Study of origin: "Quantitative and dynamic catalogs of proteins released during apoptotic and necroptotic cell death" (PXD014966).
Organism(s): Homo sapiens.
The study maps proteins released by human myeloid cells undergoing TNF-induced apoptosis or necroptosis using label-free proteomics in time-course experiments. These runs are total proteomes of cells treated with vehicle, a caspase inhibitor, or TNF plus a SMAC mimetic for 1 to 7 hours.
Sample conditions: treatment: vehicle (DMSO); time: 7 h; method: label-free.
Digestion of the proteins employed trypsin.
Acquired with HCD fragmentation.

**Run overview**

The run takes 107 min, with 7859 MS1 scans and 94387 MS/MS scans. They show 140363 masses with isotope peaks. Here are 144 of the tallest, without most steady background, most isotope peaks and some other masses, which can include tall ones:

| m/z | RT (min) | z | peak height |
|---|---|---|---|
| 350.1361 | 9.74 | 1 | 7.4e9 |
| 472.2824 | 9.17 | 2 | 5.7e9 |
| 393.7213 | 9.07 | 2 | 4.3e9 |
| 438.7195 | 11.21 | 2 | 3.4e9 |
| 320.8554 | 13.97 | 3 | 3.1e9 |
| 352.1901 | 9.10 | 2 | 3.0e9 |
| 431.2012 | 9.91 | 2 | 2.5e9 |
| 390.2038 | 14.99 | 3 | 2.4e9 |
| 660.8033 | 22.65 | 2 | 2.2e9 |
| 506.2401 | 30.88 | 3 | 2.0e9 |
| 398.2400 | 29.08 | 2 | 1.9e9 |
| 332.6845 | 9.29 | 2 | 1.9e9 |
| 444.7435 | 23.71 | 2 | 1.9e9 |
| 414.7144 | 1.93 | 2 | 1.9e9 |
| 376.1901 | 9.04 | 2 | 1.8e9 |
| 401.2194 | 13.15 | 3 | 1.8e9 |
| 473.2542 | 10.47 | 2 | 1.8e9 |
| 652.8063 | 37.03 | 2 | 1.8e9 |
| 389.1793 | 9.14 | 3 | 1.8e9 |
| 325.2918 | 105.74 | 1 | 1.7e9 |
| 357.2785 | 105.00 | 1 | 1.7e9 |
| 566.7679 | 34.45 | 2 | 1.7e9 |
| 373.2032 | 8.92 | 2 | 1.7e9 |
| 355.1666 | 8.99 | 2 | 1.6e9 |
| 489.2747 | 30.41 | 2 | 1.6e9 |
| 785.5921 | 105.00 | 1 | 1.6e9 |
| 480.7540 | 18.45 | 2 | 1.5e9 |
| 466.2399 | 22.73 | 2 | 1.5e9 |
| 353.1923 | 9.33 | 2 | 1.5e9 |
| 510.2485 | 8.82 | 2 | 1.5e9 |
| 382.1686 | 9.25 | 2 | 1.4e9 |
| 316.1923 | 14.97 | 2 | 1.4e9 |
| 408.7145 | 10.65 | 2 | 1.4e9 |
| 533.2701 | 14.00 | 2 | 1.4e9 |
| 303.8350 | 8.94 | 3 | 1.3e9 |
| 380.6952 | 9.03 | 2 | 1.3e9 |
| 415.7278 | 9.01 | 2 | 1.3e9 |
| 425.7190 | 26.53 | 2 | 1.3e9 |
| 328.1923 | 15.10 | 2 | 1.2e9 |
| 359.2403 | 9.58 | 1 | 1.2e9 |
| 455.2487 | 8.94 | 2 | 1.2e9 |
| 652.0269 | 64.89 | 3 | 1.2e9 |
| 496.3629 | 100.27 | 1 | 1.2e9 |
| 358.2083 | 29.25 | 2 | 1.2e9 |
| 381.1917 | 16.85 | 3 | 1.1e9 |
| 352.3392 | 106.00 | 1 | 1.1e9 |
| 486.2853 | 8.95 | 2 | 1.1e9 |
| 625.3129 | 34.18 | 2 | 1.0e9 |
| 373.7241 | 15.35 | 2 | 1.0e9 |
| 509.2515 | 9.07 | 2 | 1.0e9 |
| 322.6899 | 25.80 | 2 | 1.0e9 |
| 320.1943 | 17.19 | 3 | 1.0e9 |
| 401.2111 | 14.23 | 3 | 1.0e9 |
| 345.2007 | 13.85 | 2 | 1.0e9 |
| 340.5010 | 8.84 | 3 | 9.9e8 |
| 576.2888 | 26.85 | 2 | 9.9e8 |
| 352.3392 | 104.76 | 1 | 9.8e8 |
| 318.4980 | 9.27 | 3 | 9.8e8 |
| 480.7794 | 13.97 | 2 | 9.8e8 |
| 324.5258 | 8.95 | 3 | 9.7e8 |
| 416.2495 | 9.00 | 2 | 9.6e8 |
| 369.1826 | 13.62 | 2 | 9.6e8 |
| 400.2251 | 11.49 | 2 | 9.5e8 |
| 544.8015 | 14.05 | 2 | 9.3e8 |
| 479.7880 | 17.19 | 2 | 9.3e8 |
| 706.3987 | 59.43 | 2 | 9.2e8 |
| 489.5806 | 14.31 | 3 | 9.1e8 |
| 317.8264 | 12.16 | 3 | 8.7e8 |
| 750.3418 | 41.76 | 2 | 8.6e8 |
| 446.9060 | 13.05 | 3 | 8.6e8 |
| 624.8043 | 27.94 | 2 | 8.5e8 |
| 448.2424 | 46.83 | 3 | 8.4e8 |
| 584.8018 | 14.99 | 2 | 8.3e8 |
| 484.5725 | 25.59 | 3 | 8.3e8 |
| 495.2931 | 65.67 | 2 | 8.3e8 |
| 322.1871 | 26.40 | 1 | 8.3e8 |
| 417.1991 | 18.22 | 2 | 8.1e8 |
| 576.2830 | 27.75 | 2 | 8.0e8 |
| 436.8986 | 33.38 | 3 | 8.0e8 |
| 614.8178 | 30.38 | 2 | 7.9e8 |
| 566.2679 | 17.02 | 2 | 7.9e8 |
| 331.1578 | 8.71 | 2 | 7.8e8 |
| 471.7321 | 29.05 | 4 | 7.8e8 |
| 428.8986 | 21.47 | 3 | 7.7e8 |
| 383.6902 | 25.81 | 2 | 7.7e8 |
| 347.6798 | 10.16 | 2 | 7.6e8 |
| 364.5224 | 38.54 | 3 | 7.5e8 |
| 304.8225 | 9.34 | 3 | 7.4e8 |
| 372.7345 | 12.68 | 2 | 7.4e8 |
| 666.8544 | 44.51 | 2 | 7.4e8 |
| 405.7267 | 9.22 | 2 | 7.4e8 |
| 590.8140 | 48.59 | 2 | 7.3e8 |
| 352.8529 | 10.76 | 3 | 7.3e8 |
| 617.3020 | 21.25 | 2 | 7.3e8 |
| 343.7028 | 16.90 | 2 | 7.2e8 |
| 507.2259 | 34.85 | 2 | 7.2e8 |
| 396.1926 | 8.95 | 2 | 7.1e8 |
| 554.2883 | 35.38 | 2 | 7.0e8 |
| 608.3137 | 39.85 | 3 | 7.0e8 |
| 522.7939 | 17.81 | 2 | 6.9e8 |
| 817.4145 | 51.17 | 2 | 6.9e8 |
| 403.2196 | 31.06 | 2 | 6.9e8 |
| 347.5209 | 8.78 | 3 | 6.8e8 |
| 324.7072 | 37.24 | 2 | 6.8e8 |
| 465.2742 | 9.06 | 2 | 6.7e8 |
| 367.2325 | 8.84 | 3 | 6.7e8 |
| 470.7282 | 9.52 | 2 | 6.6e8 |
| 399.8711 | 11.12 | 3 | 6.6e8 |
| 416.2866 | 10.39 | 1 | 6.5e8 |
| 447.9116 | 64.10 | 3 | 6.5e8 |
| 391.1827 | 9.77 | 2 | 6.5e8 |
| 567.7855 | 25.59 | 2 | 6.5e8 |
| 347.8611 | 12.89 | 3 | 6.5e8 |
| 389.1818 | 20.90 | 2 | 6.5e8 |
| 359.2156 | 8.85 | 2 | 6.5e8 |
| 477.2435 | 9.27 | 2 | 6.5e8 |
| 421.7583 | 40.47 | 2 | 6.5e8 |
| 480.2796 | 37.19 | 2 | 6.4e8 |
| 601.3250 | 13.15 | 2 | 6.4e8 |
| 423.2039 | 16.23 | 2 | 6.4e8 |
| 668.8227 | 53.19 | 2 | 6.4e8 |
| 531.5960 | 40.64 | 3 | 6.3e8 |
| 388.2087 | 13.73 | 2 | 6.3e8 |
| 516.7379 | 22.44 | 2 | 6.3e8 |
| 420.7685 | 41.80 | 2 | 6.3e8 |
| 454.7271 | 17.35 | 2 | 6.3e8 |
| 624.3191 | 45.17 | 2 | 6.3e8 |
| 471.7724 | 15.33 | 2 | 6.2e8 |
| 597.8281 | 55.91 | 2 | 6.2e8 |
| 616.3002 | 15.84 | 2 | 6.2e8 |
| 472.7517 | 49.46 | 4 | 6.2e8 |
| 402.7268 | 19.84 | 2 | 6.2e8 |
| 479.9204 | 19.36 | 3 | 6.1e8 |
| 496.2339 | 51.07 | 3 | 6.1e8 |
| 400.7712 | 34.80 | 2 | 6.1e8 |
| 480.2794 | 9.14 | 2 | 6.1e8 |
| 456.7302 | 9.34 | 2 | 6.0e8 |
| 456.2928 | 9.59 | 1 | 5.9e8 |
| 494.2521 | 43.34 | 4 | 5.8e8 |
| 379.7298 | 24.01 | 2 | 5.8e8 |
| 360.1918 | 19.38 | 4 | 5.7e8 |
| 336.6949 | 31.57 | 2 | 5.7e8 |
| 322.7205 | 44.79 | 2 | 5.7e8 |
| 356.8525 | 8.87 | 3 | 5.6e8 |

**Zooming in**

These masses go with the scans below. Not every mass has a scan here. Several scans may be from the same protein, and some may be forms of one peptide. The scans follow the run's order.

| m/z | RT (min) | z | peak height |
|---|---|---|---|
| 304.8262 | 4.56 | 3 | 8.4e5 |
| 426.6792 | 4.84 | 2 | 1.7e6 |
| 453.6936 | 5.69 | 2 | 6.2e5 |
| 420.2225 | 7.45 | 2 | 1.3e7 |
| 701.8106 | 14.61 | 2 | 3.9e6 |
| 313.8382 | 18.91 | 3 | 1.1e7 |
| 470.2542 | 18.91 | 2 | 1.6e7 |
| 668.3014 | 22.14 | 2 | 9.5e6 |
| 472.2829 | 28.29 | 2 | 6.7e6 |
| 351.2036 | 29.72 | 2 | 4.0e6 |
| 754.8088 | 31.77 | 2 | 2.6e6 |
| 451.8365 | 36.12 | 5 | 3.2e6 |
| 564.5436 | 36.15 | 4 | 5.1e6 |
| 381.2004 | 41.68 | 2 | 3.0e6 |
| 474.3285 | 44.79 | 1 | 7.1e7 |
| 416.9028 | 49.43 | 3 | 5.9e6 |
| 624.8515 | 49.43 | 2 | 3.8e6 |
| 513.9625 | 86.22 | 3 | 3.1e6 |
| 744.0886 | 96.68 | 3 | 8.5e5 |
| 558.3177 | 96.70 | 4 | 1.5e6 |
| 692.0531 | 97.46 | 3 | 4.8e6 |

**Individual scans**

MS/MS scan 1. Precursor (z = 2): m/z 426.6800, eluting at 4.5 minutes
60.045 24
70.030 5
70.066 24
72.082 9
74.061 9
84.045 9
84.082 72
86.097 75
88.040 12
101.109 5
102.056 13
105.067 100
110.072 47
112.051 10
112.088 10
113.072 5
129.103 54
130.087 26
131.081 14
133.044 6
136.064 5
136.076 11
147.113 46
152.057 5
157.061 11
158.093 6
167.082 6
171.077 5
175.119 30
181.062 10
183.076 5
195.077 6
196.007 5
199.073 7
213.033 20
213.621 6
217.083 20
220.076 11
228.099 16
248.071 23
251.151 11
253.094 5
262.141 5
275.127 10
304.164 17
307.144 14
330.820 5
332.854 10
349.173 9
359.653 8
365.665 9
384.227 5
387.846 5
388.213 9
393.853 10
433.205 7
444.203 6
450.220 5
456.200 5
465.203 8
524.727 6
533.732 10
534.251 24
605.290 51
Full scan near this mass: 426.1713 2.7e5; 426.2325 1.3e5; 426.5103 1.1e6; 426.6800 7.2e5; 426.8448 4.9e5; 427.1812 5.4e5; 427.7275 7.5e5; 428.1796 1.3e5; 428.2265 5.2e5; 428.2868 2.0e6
Fragment assignments: a1 (60.045), immonium T (74.061), immonium E-H2O (84.045), immonium E (102.056), immonium R-NH3 (112.088), immonium C(cam) (133.044), y1-NH3 (158.093), y1 (175.119), a2 (220.076), b2 (248.071), y2 (304.164), y3 (433.205), y4 (534.251), y5 (605.290)
Match: SC[Carbamidomethyl]ATEER - very high
Protein: NPC intracellular cholesterol transporter 1 (NPC1, O15118)

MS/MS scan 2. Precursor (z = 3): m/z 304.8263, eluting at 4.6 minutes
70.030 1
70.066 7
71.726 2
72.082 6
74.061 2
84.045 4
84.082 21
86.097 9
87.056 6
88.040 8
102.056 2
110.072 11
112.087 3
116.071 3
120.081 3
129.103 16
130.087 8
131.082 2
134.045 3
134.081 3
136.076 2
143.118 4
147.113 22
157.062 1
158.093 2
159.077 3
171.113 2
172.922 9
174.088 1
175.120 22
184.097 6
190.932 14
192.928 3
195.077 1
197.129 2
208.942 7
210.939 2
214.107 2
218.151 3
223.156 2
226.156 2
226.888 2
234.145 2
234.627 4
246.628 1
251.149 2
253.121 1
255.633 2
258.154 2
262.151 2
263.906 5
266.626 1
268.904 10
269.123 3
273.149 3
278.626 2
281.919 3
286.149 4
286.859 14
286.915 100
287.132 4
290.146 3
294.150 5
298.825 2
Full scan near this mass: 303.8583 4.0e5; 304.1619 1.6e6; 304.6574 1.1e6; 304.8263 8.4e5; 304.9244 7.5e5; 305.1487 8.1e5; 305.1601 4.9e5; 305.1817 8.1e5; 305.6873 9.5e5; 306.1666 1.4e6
Fragment assignments: immonium T (74.061), immonium L/I (86.097), immonium D (88.040), immonium H (110.072), immonium R-NH3 (112.087), y1-NH3 (158.093), y1 (175.120), y3^2 (214.107), b4-H2O^2 (234.627), b2 (258.154), y2 (290.146), p-H2O^3 (298.825)
Match: RTLDHDR - high
Protein: Attractin (ATRN, O75882)

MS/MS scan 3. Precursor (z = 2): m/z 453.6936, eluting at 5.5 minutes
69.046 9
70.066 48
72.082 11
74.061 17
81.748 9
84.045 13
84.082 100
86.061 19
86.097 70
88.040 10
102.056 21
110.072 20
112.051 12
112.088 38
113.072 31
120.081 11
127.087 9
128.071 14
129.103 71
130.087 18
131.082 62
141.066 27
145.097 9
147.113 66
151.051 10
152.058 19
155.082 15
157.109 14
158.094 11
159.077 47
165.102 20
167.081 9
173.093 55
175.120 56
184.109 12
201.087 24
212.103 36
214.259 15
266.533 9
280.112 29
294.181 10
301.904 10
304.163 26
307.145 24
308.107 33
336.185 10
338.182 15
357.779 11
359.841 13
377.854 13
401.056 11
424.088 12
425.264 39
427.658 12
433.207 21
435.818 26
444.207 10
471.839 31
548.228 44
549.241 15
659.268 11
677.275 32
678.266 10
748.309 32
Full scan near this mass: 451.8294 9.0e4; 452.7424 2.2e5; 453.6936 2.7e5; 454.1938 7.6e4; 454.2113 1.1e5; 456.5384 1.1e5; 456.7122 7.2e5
Fragment assignments: immonium T (74.061), immonium E-H2O (84.045), immonium D (88.040), immonium E (102.056), immonium R-NH3 (112.088), a2 (131.082), b2-H2O (141.066), y1-H2O (157.109), y1-NH3 (158.094), b2 (159.077), y1 (175.120), b3-H2O (212.103), y2 (304.163), y3 (433.207), y4 (548.228), y5-H2O (659.268), y5 (677.275), y6 (748.309)
Match: GTAEDEER - very high
Protein: GPALPP motifs-containing protein 1 (GPALPP1, Q8IXQ4)

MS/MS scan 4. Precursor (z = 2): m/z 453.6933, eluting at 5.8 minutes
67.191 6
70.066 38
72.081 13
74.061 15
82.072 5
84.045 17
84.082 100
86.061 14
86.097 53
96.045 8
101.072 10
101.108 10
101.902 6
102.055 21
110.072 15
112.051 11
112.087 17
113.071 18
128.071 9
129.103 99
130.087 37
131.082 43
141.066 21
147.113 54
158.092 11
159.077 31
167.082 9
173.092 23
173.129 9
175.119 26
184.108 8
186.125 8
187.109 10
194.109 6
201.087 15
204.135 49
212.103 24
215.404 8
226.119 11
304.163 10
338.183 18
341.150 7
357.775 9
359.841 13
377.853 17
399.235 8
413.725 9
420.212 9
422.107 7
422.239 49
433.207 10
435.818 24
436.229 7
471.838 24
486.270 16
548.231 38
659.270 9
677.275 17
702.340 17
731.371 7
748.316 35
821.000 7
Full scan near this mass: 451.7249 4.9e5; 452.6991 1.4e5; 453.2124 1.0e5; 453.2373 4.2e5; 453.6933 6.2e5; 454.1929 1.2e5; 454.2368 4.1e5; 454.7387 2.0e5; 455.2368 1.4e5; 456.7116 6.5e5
Same precursor as scan 3 and at about the same time. Recurring here: that scan's b2, y1, y2, y3, y4, y5 and y6.
Fragment assignments: immonium T (74.061), immonium E-H2O (84.045), immonium E (102.055), immonium R-NH3 (112.087), a2 (131.082), b2-H2O (141.066), y1-NH3 (158.092), b2 (159.077), y1 (175.119), b3-H2O (212.103), y2 (304.163), b4-H2O (341.150), y3 (433.207), y4 (548.231), y5-H2O (659.270), y5 (677.275), y6 (748.316)
Match: GTAEDEER - very high
Protein: GPALPP motifs-containing protein 1 (GPALPP1, Q8IXQ4)

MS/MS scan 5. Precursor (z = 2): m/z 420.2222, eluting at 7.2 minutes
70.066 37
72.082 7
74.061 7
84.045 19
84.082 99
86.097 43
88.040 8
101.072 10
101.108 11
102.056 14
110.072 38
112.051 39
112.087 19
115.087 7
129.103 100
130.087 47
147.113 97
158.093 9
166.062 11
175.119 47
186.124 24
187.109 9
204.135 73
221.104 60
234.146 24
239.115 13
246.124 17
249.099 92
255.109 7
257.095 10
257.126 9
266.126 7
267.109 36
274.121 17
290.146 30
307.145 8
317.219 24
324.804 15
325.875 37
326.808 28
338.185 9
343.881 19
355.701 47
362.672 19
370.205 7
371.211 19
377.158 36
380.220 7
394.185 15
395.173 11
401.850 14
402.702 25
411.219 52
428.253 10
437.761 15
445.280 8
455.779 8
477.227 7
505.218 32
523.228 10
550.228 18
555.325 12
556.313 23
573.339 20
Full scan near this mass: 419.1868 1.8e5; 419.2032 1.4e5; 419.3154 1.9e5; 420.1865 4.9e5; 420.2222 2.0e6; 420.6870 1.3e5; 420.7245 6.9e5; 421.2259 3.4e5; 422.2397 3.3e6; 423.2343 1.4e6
Fragment assignments: immonium E-H2O (84.045), immonium K-NH3 (84.082), immonium L/I (86.097), immonium Q (101.072), immonium K (101.108), a1 (102.056), immonium H (110.072), y1-H2O (129.103), y1-NH3 (130.087), y1 (147.113), y2-H2O (186.124), y2-NH3 (187.109), y2 (204.135), a2 (239.115), b2-H2O (249.099), internal QQ (257.126), internal HQ (266.126), b2 (267.109), y3 (317.219), y6^2 (355.701), b3-H2O (377.158), internal HQQ (394.185), b3 (395.173), p-H2O^2 (411.219), y4-NH3 (428.253), y4 (445.280), b4-H2O (505.218), b4 (523.228), y5-NH3 (556.313), y5 (573.339)
Match: EHQQLGK - very high
Protein: Citramalyl-CoA lyase, mitochondrial (CLYBL, Q8N0X4)

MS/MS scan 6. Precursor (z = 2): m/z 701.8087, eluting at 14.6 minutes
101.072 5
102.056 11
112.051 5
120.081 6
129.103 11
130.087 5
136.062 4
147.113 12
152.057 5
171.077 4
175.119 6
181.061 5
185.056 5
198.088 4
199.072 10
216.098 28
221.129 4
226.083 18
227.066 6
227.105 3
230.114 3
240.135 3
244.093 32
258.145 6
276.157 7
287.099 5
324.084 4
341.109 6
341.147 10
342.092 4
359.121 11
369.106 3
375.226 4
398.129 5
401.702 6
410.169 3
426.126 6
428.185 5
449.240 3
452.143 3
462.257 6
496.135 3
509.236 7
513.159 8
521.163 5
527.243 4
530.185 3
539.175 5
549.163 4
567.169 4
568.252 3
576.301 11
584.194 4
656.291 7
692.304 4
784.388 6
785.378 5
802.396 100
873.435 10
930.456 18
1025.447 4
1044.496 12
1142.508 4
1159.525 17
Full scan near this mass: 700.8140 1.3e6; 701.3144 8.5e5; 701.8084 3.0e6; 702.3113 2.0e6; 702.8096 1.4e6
Fragment assignments: immonium E (102.056), y1-H2O (129.103), y1-NH3 (130.087), y1 (147.113), a2 (216.098), b2-H2O (226.083), b2-NH3 (227.066), internal PE (227.105), b2 (244.093), y2-H2O (258.145), y2 (276.157), internal DNG (287.099), b3-H2O (341.109), internal PEN (341.147), b3-NH3 (342.092), b3 (359.121), y3 (375.226), y7^2 (401.702), y4 (462.257), b5-NH3 (513.159), b5 (530.185), y5 (576.301), b6-NH3 (584.194), internal PENSVE (656.291), y7-H2O (784.388), y7 (802.396), y8 (873.435), y9 (930.456), y10 (1044.496), y11-NH3 (1142.508), y11 (1159.525)
Match: NEDNGAPENSVEK - very high
Protein: La-related protein 4 (LARP4, Q71RC2)

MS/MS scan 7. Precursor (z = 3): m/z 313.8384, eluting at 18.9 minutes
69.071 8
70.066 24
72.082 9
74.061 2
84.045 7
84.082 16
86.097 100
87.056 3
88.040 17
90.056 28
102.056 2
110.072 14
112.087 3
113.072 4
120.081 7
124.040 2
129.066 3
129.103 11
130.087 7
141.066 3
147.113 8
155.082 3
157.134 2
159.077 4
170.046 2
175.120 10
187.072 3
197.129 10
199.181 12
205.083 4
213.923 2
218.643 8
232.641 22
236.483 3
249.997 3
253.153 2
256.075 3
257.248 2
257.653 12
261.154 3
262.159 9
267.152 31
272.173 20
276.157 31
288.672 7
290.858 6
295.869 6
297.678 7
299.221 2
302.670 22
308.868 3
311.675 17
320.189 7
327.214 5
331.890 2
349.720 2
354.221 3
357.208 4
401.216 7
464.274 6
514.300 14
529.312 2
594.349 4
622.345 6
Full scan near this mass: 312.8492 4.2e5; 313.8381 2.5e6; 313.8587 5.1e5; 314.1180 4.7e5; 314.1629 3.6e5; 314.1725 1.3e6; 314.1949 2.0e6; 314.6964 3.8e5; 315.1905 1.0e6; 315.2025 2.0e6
Fragment assignments: immonium L/I (86.097), immonium D (88.040), y1 (90.056), immonium H (110.072), immonium R-NH3 (112.087), internal SA-H2O (141.066), internal SA (159.077), y2-H2O (187.072), y2 (205.083), b4^2 (232.641), b5-H2O^2 (267.152), b5^2 (276.157), a3 (299.221), b6-H2O^2 (302.670), b6^2 (311.675), b3 (327.214), b4 (464.274), a6 (594.349), b6 (622.345)
Match: RGIHSAIDA - very high
Protein: Adenylate kinase 2, mitochondrial (AK2, P54819)

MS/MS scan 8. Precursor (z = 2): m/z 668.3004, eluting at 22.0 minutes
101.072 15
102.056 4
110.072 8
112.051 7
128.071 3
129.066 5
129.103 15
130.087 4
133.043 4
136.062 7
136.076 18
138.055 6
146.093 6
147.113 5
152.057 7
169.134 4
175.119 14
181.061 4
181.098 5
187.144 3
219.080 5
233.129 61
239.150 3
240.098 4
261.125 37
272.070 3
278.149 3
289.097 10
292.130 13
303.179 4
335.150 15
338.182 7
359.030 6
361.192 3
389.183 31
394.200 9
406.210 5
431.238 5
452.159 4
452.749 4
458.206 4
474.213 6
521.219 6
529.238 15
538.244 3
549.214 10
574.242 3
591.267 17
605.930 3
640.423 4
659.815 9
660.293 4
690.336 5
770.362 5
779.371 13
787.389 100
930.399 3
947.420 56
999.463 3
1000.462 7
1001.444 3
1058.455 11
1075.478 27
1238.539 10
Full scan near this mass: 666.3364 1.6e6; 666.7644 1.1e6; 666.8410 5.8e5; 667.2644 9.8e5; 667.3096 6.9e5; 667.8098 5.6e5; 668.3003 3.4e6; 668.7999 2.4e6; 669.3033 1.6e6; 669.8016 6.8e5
Fragment assignments: no assignments
Match: no confident match

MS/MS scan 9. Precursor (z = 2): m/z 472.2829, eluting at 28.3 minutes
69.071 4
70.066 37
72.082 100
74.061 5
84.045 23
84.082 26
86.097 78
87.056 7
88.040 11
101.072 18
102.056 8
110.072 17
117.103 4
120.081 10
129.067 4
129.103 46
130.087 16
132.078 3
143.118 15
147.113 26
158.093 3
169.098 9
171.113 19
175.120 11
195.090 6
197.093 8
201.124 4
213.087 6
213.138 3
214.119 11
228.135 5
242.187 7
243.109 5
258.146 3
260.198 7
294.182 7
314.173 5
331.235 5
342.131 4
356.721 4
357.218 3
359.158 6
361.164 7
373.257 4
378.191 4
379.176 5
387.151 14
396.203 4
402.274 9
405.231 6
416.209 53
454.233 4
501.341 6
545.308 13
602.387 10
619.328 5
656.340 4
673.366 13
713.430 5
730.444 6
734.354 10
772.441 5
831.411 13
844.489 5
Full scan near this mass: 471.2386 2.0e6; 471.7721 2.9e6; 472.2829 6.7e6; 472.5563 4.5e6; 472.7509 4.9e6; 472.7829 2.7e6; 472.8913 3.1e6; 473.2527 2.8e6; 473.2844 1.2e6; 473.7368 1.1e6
Fragment assignments: immonium V (72.082), immonium T (74.061), immonium Q-NH3 (84.045), immonium K-NH3 (84.082), immonium L/I (86.097), immonium N (87.056), immonium Q (101.072), y1-H2O (129.103), y1-NH3 (130.087), y1 (147.113), b2-NH3 (197.093), b2 (214.119), y2-H2O (242.187), y2 (260.198), y3 (331.235), y7-H2O^2 (356.721), y7-NH3^2 (357.218), y4 (402.274), y5 (501.341), y6 (602.387), y7 (730.444), y8 (844.489)
Match: VNQTVAALK - very high
Protein: Ribonuclease H2 subunit B (RNASEH2B, Q5TBB1)

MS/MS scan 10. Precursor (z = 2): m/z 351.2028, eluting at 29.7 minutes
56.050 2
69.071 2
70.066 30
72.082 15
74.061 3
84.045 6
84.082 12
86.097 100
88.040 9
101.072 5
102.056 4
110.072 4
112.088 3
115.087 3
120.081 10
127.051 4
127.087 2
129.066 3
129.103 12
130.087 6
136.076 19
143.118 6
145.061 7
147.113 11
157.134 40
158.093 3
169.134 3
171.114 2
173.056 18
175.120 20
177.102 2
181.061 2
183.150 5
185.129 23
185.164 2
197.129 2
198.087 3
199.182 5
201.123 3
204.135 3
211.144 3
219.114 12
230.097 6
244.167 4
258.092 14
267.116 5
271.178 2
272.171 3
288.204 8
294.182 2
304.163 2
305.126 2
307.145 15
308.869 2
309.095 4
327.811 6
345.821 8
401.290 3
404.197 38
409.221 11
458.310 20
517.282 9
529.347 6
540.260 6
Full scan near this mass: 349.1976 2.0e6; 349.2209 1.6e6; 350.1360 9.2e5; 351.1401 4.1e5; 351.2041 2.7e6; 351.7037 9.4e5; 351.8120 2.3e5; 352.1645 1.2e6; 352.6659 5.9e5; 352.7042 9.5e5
Fragment assignments: immonium L/I (86.097), a1 (88.040), immonium R-NH3 (112.088), a2 (145.061), y1-NH3 (158.093), b2 (173.056), y1 (175.120), y2-NH3 (271.178), y2 (288.204), y3 (401.290), y4 (458.310), y5 (529.347)
Match: DGAGLLR - high
Protein: Citramalyl-CoA lyase, mitochondrial (CLYBL, Q8N0X4)

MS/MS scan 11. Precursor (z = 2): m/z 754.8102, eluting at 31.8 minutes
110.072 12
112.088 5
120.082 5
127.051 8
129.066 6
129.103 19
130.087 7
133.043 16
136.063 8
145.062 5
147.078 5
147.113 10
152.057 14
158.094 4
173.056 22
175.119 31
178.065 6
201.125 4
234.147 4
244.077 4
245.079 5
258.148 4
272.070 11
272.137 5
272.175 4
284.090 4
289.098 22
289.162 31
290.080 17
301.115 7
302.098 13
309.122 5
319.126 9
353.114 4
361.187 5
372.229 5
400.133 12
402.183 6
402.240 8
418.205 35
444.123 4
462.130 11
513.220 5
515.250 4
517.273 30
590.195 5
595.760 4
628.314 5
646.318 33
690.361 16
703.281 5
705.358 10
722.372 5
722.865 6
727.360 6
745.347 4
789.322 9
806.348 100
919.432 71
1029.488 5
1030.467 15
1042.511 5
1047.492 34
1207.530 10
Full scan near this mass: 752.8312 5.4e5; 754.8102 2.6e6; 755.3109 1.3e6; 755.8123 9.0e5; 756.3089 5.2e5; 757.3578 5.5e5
Fragment assignments: immonium R-NH3 (112.088), immonium C(cam) (133.043), a2 (145.062), y1-NH3 (158.094), b2 (173.056), y1 (175.119), internal DE (245.079), internal EC[Carbamidomethyl]-H2O (272.070), y2-NH3 (272.137), b3-H2O (284.090), internal C[Carbamidomethyl]Q (289.098), y2 (289.162), internal EC[Carbamidomethyl] (290.080), b3 (302.098), internal C[Carbamidomethyl]QL (402.183), y3 (418.205), b4-H2O (444.123), b4 (462.130), y8-H2O^2 (515.250), y4 (517.273), b5 (590.195), y5-H2O (628.314), y5 (646.318), b6 (703.281), y6-NH3 (789.322), y6 (806.348), y7 (919.432), y8-H2O (1029.488), y8-NH3 (1030.467), y8 (1047.492), y9 (1207.530)
Match: GDEC[Carbamidomethyl]QLC[Carbamidomethyl]EVENR - very high
Protein: Attractin (ATRN, O75882)

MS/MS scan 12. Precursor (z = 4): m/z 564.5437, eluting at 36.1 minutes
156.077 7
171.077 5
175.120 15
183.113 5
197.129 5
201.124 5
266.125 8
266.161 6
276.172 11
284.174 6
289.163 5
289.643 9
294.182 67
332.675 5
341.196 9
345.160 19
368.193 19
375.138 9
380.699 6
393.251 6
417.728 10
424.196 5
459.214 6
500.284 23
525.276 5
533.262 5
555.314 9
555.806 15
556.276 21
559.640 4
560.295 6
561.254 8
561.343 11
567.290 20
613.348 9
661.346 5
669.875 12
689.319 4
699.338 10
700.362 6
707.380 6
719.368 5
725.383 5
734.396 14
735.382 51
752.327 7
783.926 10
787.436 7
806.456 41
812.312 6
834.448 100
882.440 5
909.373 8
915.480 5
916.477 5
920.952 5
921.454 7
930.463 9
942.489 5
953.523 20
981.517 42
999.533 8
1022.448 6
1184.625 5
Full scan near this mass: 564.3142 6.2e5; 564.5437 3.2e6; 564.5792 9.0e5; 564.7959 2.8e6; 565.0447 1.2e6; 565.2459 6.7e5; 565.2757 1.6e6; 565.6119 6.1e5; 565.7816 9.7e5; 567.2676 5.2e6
Fragment assignments: y2-H2O (266.161), y2 (284.174), b6^2 (345.160), b4 (424.196), b8^2 (459.214), a5 (533.262), p-NH3^4 (560.295), b5 (561.254), y11^2 (669.875), b6 (689.319), y12-H2O^2 (725.383), y12^2 (734.396), y13^2 (783.926), y15^2 (916.477), b16-H2O^2 (920.952), b16-NH3^2 (921.454)
Match: GTHQHQVELIERDEVSLHK - high
Protein: E3 ubiquitin-protein ligase BRE1A (RNF20, Q5VTR2)

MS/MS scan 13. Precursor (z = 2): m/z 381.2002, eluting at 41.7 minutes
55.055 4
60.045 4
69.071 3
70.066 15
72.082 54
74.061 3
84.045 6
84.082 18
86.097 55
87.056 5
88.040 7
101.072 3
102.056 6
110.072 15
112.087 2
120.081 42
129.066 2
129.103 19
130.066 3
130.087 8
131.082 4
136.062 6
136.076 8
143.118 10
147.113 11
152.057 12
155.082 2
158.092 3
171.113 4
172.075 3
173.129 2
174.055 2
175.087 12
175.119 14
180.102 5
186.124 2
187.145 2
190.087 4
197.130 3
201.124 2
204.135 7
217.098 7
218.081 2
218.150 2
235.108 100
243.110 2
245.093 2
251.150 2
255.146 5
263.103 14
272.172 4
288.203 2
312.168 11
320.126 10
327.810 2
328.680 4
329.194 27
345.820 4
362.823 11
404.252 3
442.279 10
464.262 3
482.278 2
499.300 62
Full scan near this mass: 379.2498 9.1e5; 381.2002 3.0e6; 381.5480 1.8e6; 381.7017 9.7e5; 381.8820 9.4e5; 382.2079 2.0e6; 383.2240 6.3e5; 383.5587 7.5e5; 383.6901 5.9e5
Fragment assignments: immonium P (70.066), immonium L/I (86.097), a1 (88.040), immonium R-NH3 (112.087), immonium F (120.081), internal GL-CO (143.118), internal GP (155.082), y1-NH3 (158.092), internal GL (171.113), y1 (175.119), a2 (235.108), b2-H2O (245.093), y2-NH3 (255.146), b2 (263.103), y2 (272.172), y3-NH3 (312.168), b3 (320.126), y3 (329.194), y4 (442.279), y5-NH3 (482.278), y5 (499.300)
Match: DFGLGPR - very high
Protein: GPALPP motifs-containing protein 1 (GPALPP1, Q8IXQ4)

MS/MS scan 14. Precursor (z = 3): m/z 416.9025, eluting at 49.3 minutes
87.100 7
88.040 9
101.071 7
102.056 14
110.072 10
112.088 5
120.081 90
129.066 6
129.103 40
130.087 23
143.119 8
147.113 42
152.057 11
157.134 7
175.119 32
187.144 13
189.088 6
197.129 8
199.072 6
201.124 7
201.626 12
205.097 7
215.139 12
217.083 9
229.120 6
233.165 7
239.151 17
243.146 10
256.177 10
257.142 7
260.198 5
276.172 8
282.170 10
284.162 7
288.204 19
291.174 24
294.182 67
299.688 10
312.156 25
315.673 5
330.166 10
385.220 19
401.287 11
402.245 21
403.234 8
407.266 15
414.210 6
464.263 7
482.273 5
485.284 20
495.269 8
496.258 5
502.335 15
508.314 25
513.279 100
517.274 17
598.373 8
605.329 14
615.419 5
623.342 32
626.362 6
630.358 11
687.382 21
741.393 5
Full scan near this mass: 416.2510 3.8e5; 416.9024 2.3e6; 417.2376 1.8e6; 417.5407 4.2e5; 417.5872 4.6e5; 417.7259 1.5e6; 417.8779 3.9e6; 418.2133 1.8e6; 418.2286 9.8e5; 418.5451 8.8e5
Fragment assignments: immonium D (88.040), immonium Q (101.071), immonium E (102.056), immonium R-NH3 (112.088), immonium F (120.081), y1-H2O (129.103), y1-NH3 (130.087), y1 (147.113), internal TL-CO (187.144), internal DT-CO (189.088), internal TL-H2O (197.129), internal DT-H2O (199.072), internal ID-CO (201.124), internal TL (215.139), internal DT (217.083), internal ID (229.120), b2-NH3 (239.151), b2 (256.177), b4^2 (257.142), y2-H2O (276.172), y2 (294.182), internal IDT-H2O (312.156), internal IDT (330.166), b3 (385.220), y3 (407.266), internal REQ (414.210), a4 (485.284), b4-H2O (495.269), y4 (508.314), b4 (513.279), a5 (598.373), y5-H2O (605.329), y5 (623.342), b5 (626.362), b6 (741.393)
Match: VREQIDTLFK - very high
Protein: CCAAT/enhancer-binding protein zeta (CEBPZ, Q03701)
Likely co-fragmented peptide: FGLNIDR (2+), giving y1 (175.119), b2 (205.097), y3 (403.234), y4 (517.274), y5 (630.358), y6 (687.382)

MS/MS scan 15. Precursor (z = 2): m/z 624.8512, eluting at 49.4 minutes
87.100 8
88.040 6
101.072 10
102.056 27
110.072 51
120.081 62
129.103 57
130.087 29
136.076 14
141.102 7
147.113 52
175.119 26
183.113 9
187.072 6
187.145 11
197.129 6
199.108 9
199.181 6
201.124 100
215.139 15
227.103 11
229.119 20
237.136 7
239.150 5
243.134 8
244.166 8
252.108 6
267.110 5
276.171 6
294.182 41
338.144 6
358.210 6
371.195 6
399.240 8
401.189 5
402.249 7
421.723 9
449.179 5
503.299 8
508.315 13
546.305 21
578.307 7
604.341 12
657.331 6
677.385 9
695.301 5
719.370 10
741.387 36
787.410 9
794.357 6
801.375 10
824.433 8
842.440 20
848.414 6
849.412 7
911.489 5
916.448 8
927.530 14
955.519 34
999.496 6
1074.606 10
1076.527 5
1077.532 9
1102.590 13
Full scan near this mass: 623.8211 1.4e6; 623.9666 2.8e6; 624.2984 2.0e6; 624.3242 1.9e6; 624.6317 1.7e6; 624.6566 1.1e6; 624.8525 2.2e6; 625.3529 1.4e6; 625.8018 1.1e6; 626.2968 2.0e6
Same neutral mass as scan 14, in a different charge state and at about the same time. Recurring here: that scan's b6, y1, y2 and y4.
Fragment assignments: immonium D (88.040), immonium Q (101.072), immonium E (102.056), immonium F (120.081), y1-H2O (129.103), y1-NH3 (130.087), y1 (147.113), b2-NH3 (239.150), y2-H2O (276.171), y2 (294.182), b6^2 (371.195), b7^2 (421.723), y4 (508.315), b6 (741.387), b7-H2O (824.433), b7 (842.440), a8 (927.530), b8 (955.519), b9 (1102.590)
Match: VREQIDTLFK - high
Protein: CCAAT/enhancer-binding protein zeta (CEBPZ, Q03701)

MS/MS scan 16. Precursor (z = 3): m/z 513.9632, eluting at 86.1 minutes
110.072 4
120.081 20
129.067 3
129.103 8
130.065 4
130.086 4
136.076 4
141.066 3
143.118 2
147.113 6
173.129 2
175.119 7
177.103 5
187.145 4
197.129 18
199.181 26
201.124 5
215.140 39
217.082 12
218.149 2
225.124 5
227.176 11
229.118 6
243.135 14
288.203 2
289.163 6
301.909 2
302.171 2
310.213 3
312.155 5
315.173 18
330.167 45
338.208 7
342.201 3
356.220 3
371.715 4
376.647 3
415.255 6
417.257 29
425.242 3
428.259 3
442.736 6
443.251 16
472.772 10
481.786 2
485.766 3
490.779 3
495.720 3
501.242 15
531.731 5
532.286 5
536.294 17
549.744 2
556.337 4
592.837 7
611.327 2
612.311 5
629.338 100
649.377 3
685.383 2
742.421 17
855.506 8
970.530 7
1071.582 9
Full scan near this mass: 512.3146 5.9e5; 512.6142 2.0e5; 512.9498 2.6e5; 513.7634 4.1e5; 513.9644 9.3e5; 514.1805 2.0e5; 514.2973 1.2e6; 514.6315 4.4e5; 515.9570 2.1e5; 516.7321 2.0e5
Fragment assignments: y1-H2O (129.103), y1-NH3 (130.086), y1 (147.113), internal LL-CO (199.181), internal DL-CO (201.124), a2 (215.140), internal TD (217.082), b2-H2O (225.124), internal LL (227.176), internal DL (229.118), b2 (243.135), internal ITD-H2O (312.155), y5^2 (315.173), internal ITD (330.167), b3-H2O (338.208), internal DLL (342.201), b3 (356.220), y6^2 (371.715), y3 (417.257), y7^2 (428.259), internal LITD (443.251), y8^2 (485.766), y4 (532.286), y9^2 (536.294), y10^2 (592.837), y5-H2O (611.327), y5-NH3 (612.311), y5 (629.338), y11^2 (649.377), b6 (685.383), y6 (742.421), y7 (855.506), y8 (970.530), y9 (1071.582)
Match: ELLITDLLPDNRK - very high
Protein: CCAAT/enhancer-binding protein zeta (CEBPZ, Q03701)

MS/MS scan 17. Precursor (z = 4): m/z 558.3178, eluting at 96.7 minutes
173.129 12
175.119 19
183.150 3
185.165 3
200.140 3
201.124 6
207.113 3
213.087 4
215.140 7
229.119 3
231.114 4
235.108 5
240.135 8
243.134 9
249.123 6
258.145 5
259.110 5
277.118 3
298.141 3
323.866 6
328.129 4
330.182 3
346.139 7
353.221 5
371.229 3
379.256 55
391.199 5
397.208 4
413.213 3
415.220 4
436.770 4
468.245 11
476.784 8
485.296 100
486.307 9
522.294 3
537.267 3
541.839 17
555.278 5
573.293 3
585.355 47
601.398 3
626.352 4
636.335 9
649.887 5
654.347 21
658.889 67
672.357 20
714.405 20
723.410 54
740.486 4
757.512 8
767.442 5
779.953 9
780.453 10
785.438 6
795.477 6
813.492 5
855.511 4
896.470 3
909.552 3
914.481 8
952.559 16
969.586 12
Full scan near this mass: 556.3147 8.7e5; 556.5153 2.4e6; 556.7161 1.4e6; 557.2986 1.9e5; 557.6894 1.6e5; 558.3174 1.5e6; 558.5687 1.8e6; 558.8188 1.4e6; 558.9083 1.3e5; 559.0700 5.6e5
Fragment assignments: internal SI-CO (173.129), y1 (175.119), internal SI (201.124), internal FS-CO (207.113), internal PD (213.087), internal IE-CO (215.140), internal LD (229.119), internal FS (235.108), b2-H2O (240.135), internal IE (243.134), internal EF-CO (249.123), b2 (258.145), internal EF-H2O (259.110), internal EF (277.118), y8^3 (323.866), b3-H2O (353.221), b3 (371.229), y6^2 (379.256), internal LDSV (415.220), y7^2 (436.770), b4-H2O (468.245), y8-NH3^2 (476.784), y8^2 (485.296), y9^2 (541.839), b5-H2O (555.278), b5 (573.293), y10^2 (585.355), y11-H2O^2 (649.887), b6-H2O (654.347), y11^2 (658.889), b6 (672.357), y12-H2O^2 (714.405), y12^2 (723.410), y6-NH3 (740.486), y6 (757.512), y13^2 (779.953), y13^2 M+1 (780.453), b7 (785.438), y7-NH3 (855.511), b8-H2O (896.470), b8 (914.481), y8-NH3 (952.559), y8 (969.586)
Match: EKLDSVIEFSIPDSLLIRR - very high
Protein: Adenylate kinase 2, mitochondrial (AK2, P54819)

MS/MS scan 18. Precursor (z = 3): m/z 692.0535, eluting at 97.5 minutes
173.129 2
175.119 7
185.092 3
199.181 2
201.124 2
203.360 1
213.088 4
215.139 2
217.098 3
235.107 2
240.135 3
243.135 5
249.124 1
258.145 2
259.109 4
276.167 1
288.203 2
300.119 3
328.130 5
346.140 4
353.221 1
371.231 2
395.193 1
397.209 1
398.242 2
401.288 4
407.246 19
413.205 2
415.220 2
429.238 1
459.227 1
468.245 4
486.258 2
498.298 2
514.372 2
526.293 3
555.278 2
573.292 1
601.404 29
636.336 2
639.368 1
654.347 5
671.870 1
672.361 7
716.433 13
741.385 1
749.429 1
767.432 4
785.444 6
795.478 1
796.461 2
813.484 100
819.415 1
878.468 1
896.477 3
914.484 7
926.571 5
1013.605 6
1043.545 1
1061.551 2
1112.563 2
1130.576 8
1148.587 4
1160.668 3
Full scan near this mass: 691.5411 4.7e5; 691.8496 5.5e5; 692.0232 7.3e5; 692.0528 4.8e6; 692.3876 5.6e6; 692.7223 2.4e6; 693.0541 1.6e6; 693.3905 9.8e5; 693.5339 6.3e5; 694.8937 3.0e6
Against scan 17, this peptide measures about 156.10 Da lighter. The peaks in common include scan 17's b2, b3, b5, b6, b7, b8 and y1. Moved by the same mass, divided by the ion's charge: that scan's y6 to 601.404 (y5 here), y8 to 813.484 (y7 here), y8^2 to 407.246 (y7^2 here).
Fragment assignments: internal SI-CO (173.129), y1 (175.119), internal PD-CO (185.092), internal SI (201.124), internal PD (213.088), internal IE-CO (215.139), internal FS-H2O (217.098), internal FS (235.107), b2-H2O (240.135), internal IE (243.135), b2 (258.145), y2 (288.203), internal PDS (300.119), b3-H2O (353.221), b3 (371.231), y7-H2O^2 (398.242), y3 (401.288), y7^2 (407.246), internal SIPD (413.205), internal LDSV (415.220), internal SVIE (429.238), b4-H2O (468.245), b4 (486.258), y9-H2O^2 (498.298), y4 (514.372), b5-H2O (555.278), b5 (573.292), y5 (601.404), b6-H2O (654.347), b6 (672.361), y6 (716.433), b7-H2O (767.432), b7 (785.444), y7-H2O (795.478), y7-NH3 (796.461), y7 (813.484), b8-H2O (896.477), b8 (914.484), y8 (926.571), y9 (1013.605), b9-H2O (1043.545), b9 (1061.551), b10-H2O (1130.576), b10 (1148.587), y10 (1160.668)
Match: EKLDSVIEFSIPDSLLIR - very high
Protein: Adenylate kinase 2, mitochondrial (AK2, P54819)

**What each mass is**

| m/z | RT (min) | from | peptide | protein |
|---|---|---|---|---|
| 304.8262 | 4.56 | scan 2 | RTLDHDR | ATRN |
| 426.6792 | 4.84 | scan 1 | SC[Carbamidomethyl]ATEER | NPC1 |
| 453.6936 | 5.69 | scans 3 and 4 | GTAEDEER | GPALPP1 |
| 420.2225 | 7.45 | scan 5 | EHQQLGK | CLYBL |
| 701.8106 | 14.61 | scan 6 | NEDNGAPENSVEK | LARP4 |
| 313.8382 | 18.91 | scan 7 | RGIHSAIDA | AK2 |
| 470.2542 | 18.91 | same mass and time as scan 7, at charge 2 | RGIHSAIDA | AK2 |
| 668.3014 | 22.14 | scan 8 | unknown | - |
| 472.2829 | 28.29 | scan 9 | VNQTVAALK | RNASEH2B |
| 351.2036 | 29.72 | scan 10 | DGAGLLR | CLYBL |
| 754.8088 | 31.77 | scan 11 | GDEC[Carbamidomethyl]QLC[Carbamidomethyl]EVENR | ATRN |
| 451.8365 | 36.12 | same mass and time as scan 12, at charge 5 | GTHQHQVELIERDEVSLHK | RNF20 |
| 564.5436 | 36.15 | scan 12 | GTHQHQVELIERDEVSLHK | RNF20 |
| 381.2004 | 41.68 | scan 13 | DFGLGPR | GPALPP1 |
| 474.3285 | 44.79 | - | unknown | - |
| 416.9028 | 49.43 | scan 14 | VREQIDTLFK | CEBPZ |
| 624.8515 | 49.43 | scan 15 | VREQIDTLFK | CEBPZ |
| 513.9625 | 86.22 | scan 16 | ELLITDLLPDNRK | CEBPZ |
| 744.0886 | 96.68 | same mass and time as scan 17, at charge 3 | EKLDSVIEFSIPDSLLIRR | AK2 |
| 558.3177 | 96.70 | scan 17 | EKLDSVIEFSIPDSLLIRR | AK2 |
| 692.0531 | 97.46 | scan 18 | EKLDSVIEFSIPDSLLIR | AK2 |

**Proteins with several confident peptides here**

- Scans 2 and 11: 2 peptides of Attractin (ATRN, O75882). These scans cover residues 697-703 and 1134-1145 of its 1429 residues.
- Scans 3, 4 and 13: 2 peptides of GPALPP motifs-containing protein 1 (GPALPP1, Q8IXQ4). These scans cover residues 18-25 and 201-207 of its 340 residues.
- Scans 5 and 10: 2 peptides of Citramalyl-CoA lyase, mitochondrial (CLYBL, Q8N0X4). These scans cover residues 250-256 and 303-309 of its 340 residues.
- Scans 7, 17 and 18: 3 peptides of Adenylate kinase 2, mitochondrial (AK2, P54819). These scans cover residues 120-138 and 204-212 of its 239 residues.
- Scans 14, 15 and 16: 2 peptides of CCAAT/enhancer-binding protein zeta (CEBPZ, Q03701). These scans cover residues 291-303 and 504-513 of its 1054 residues.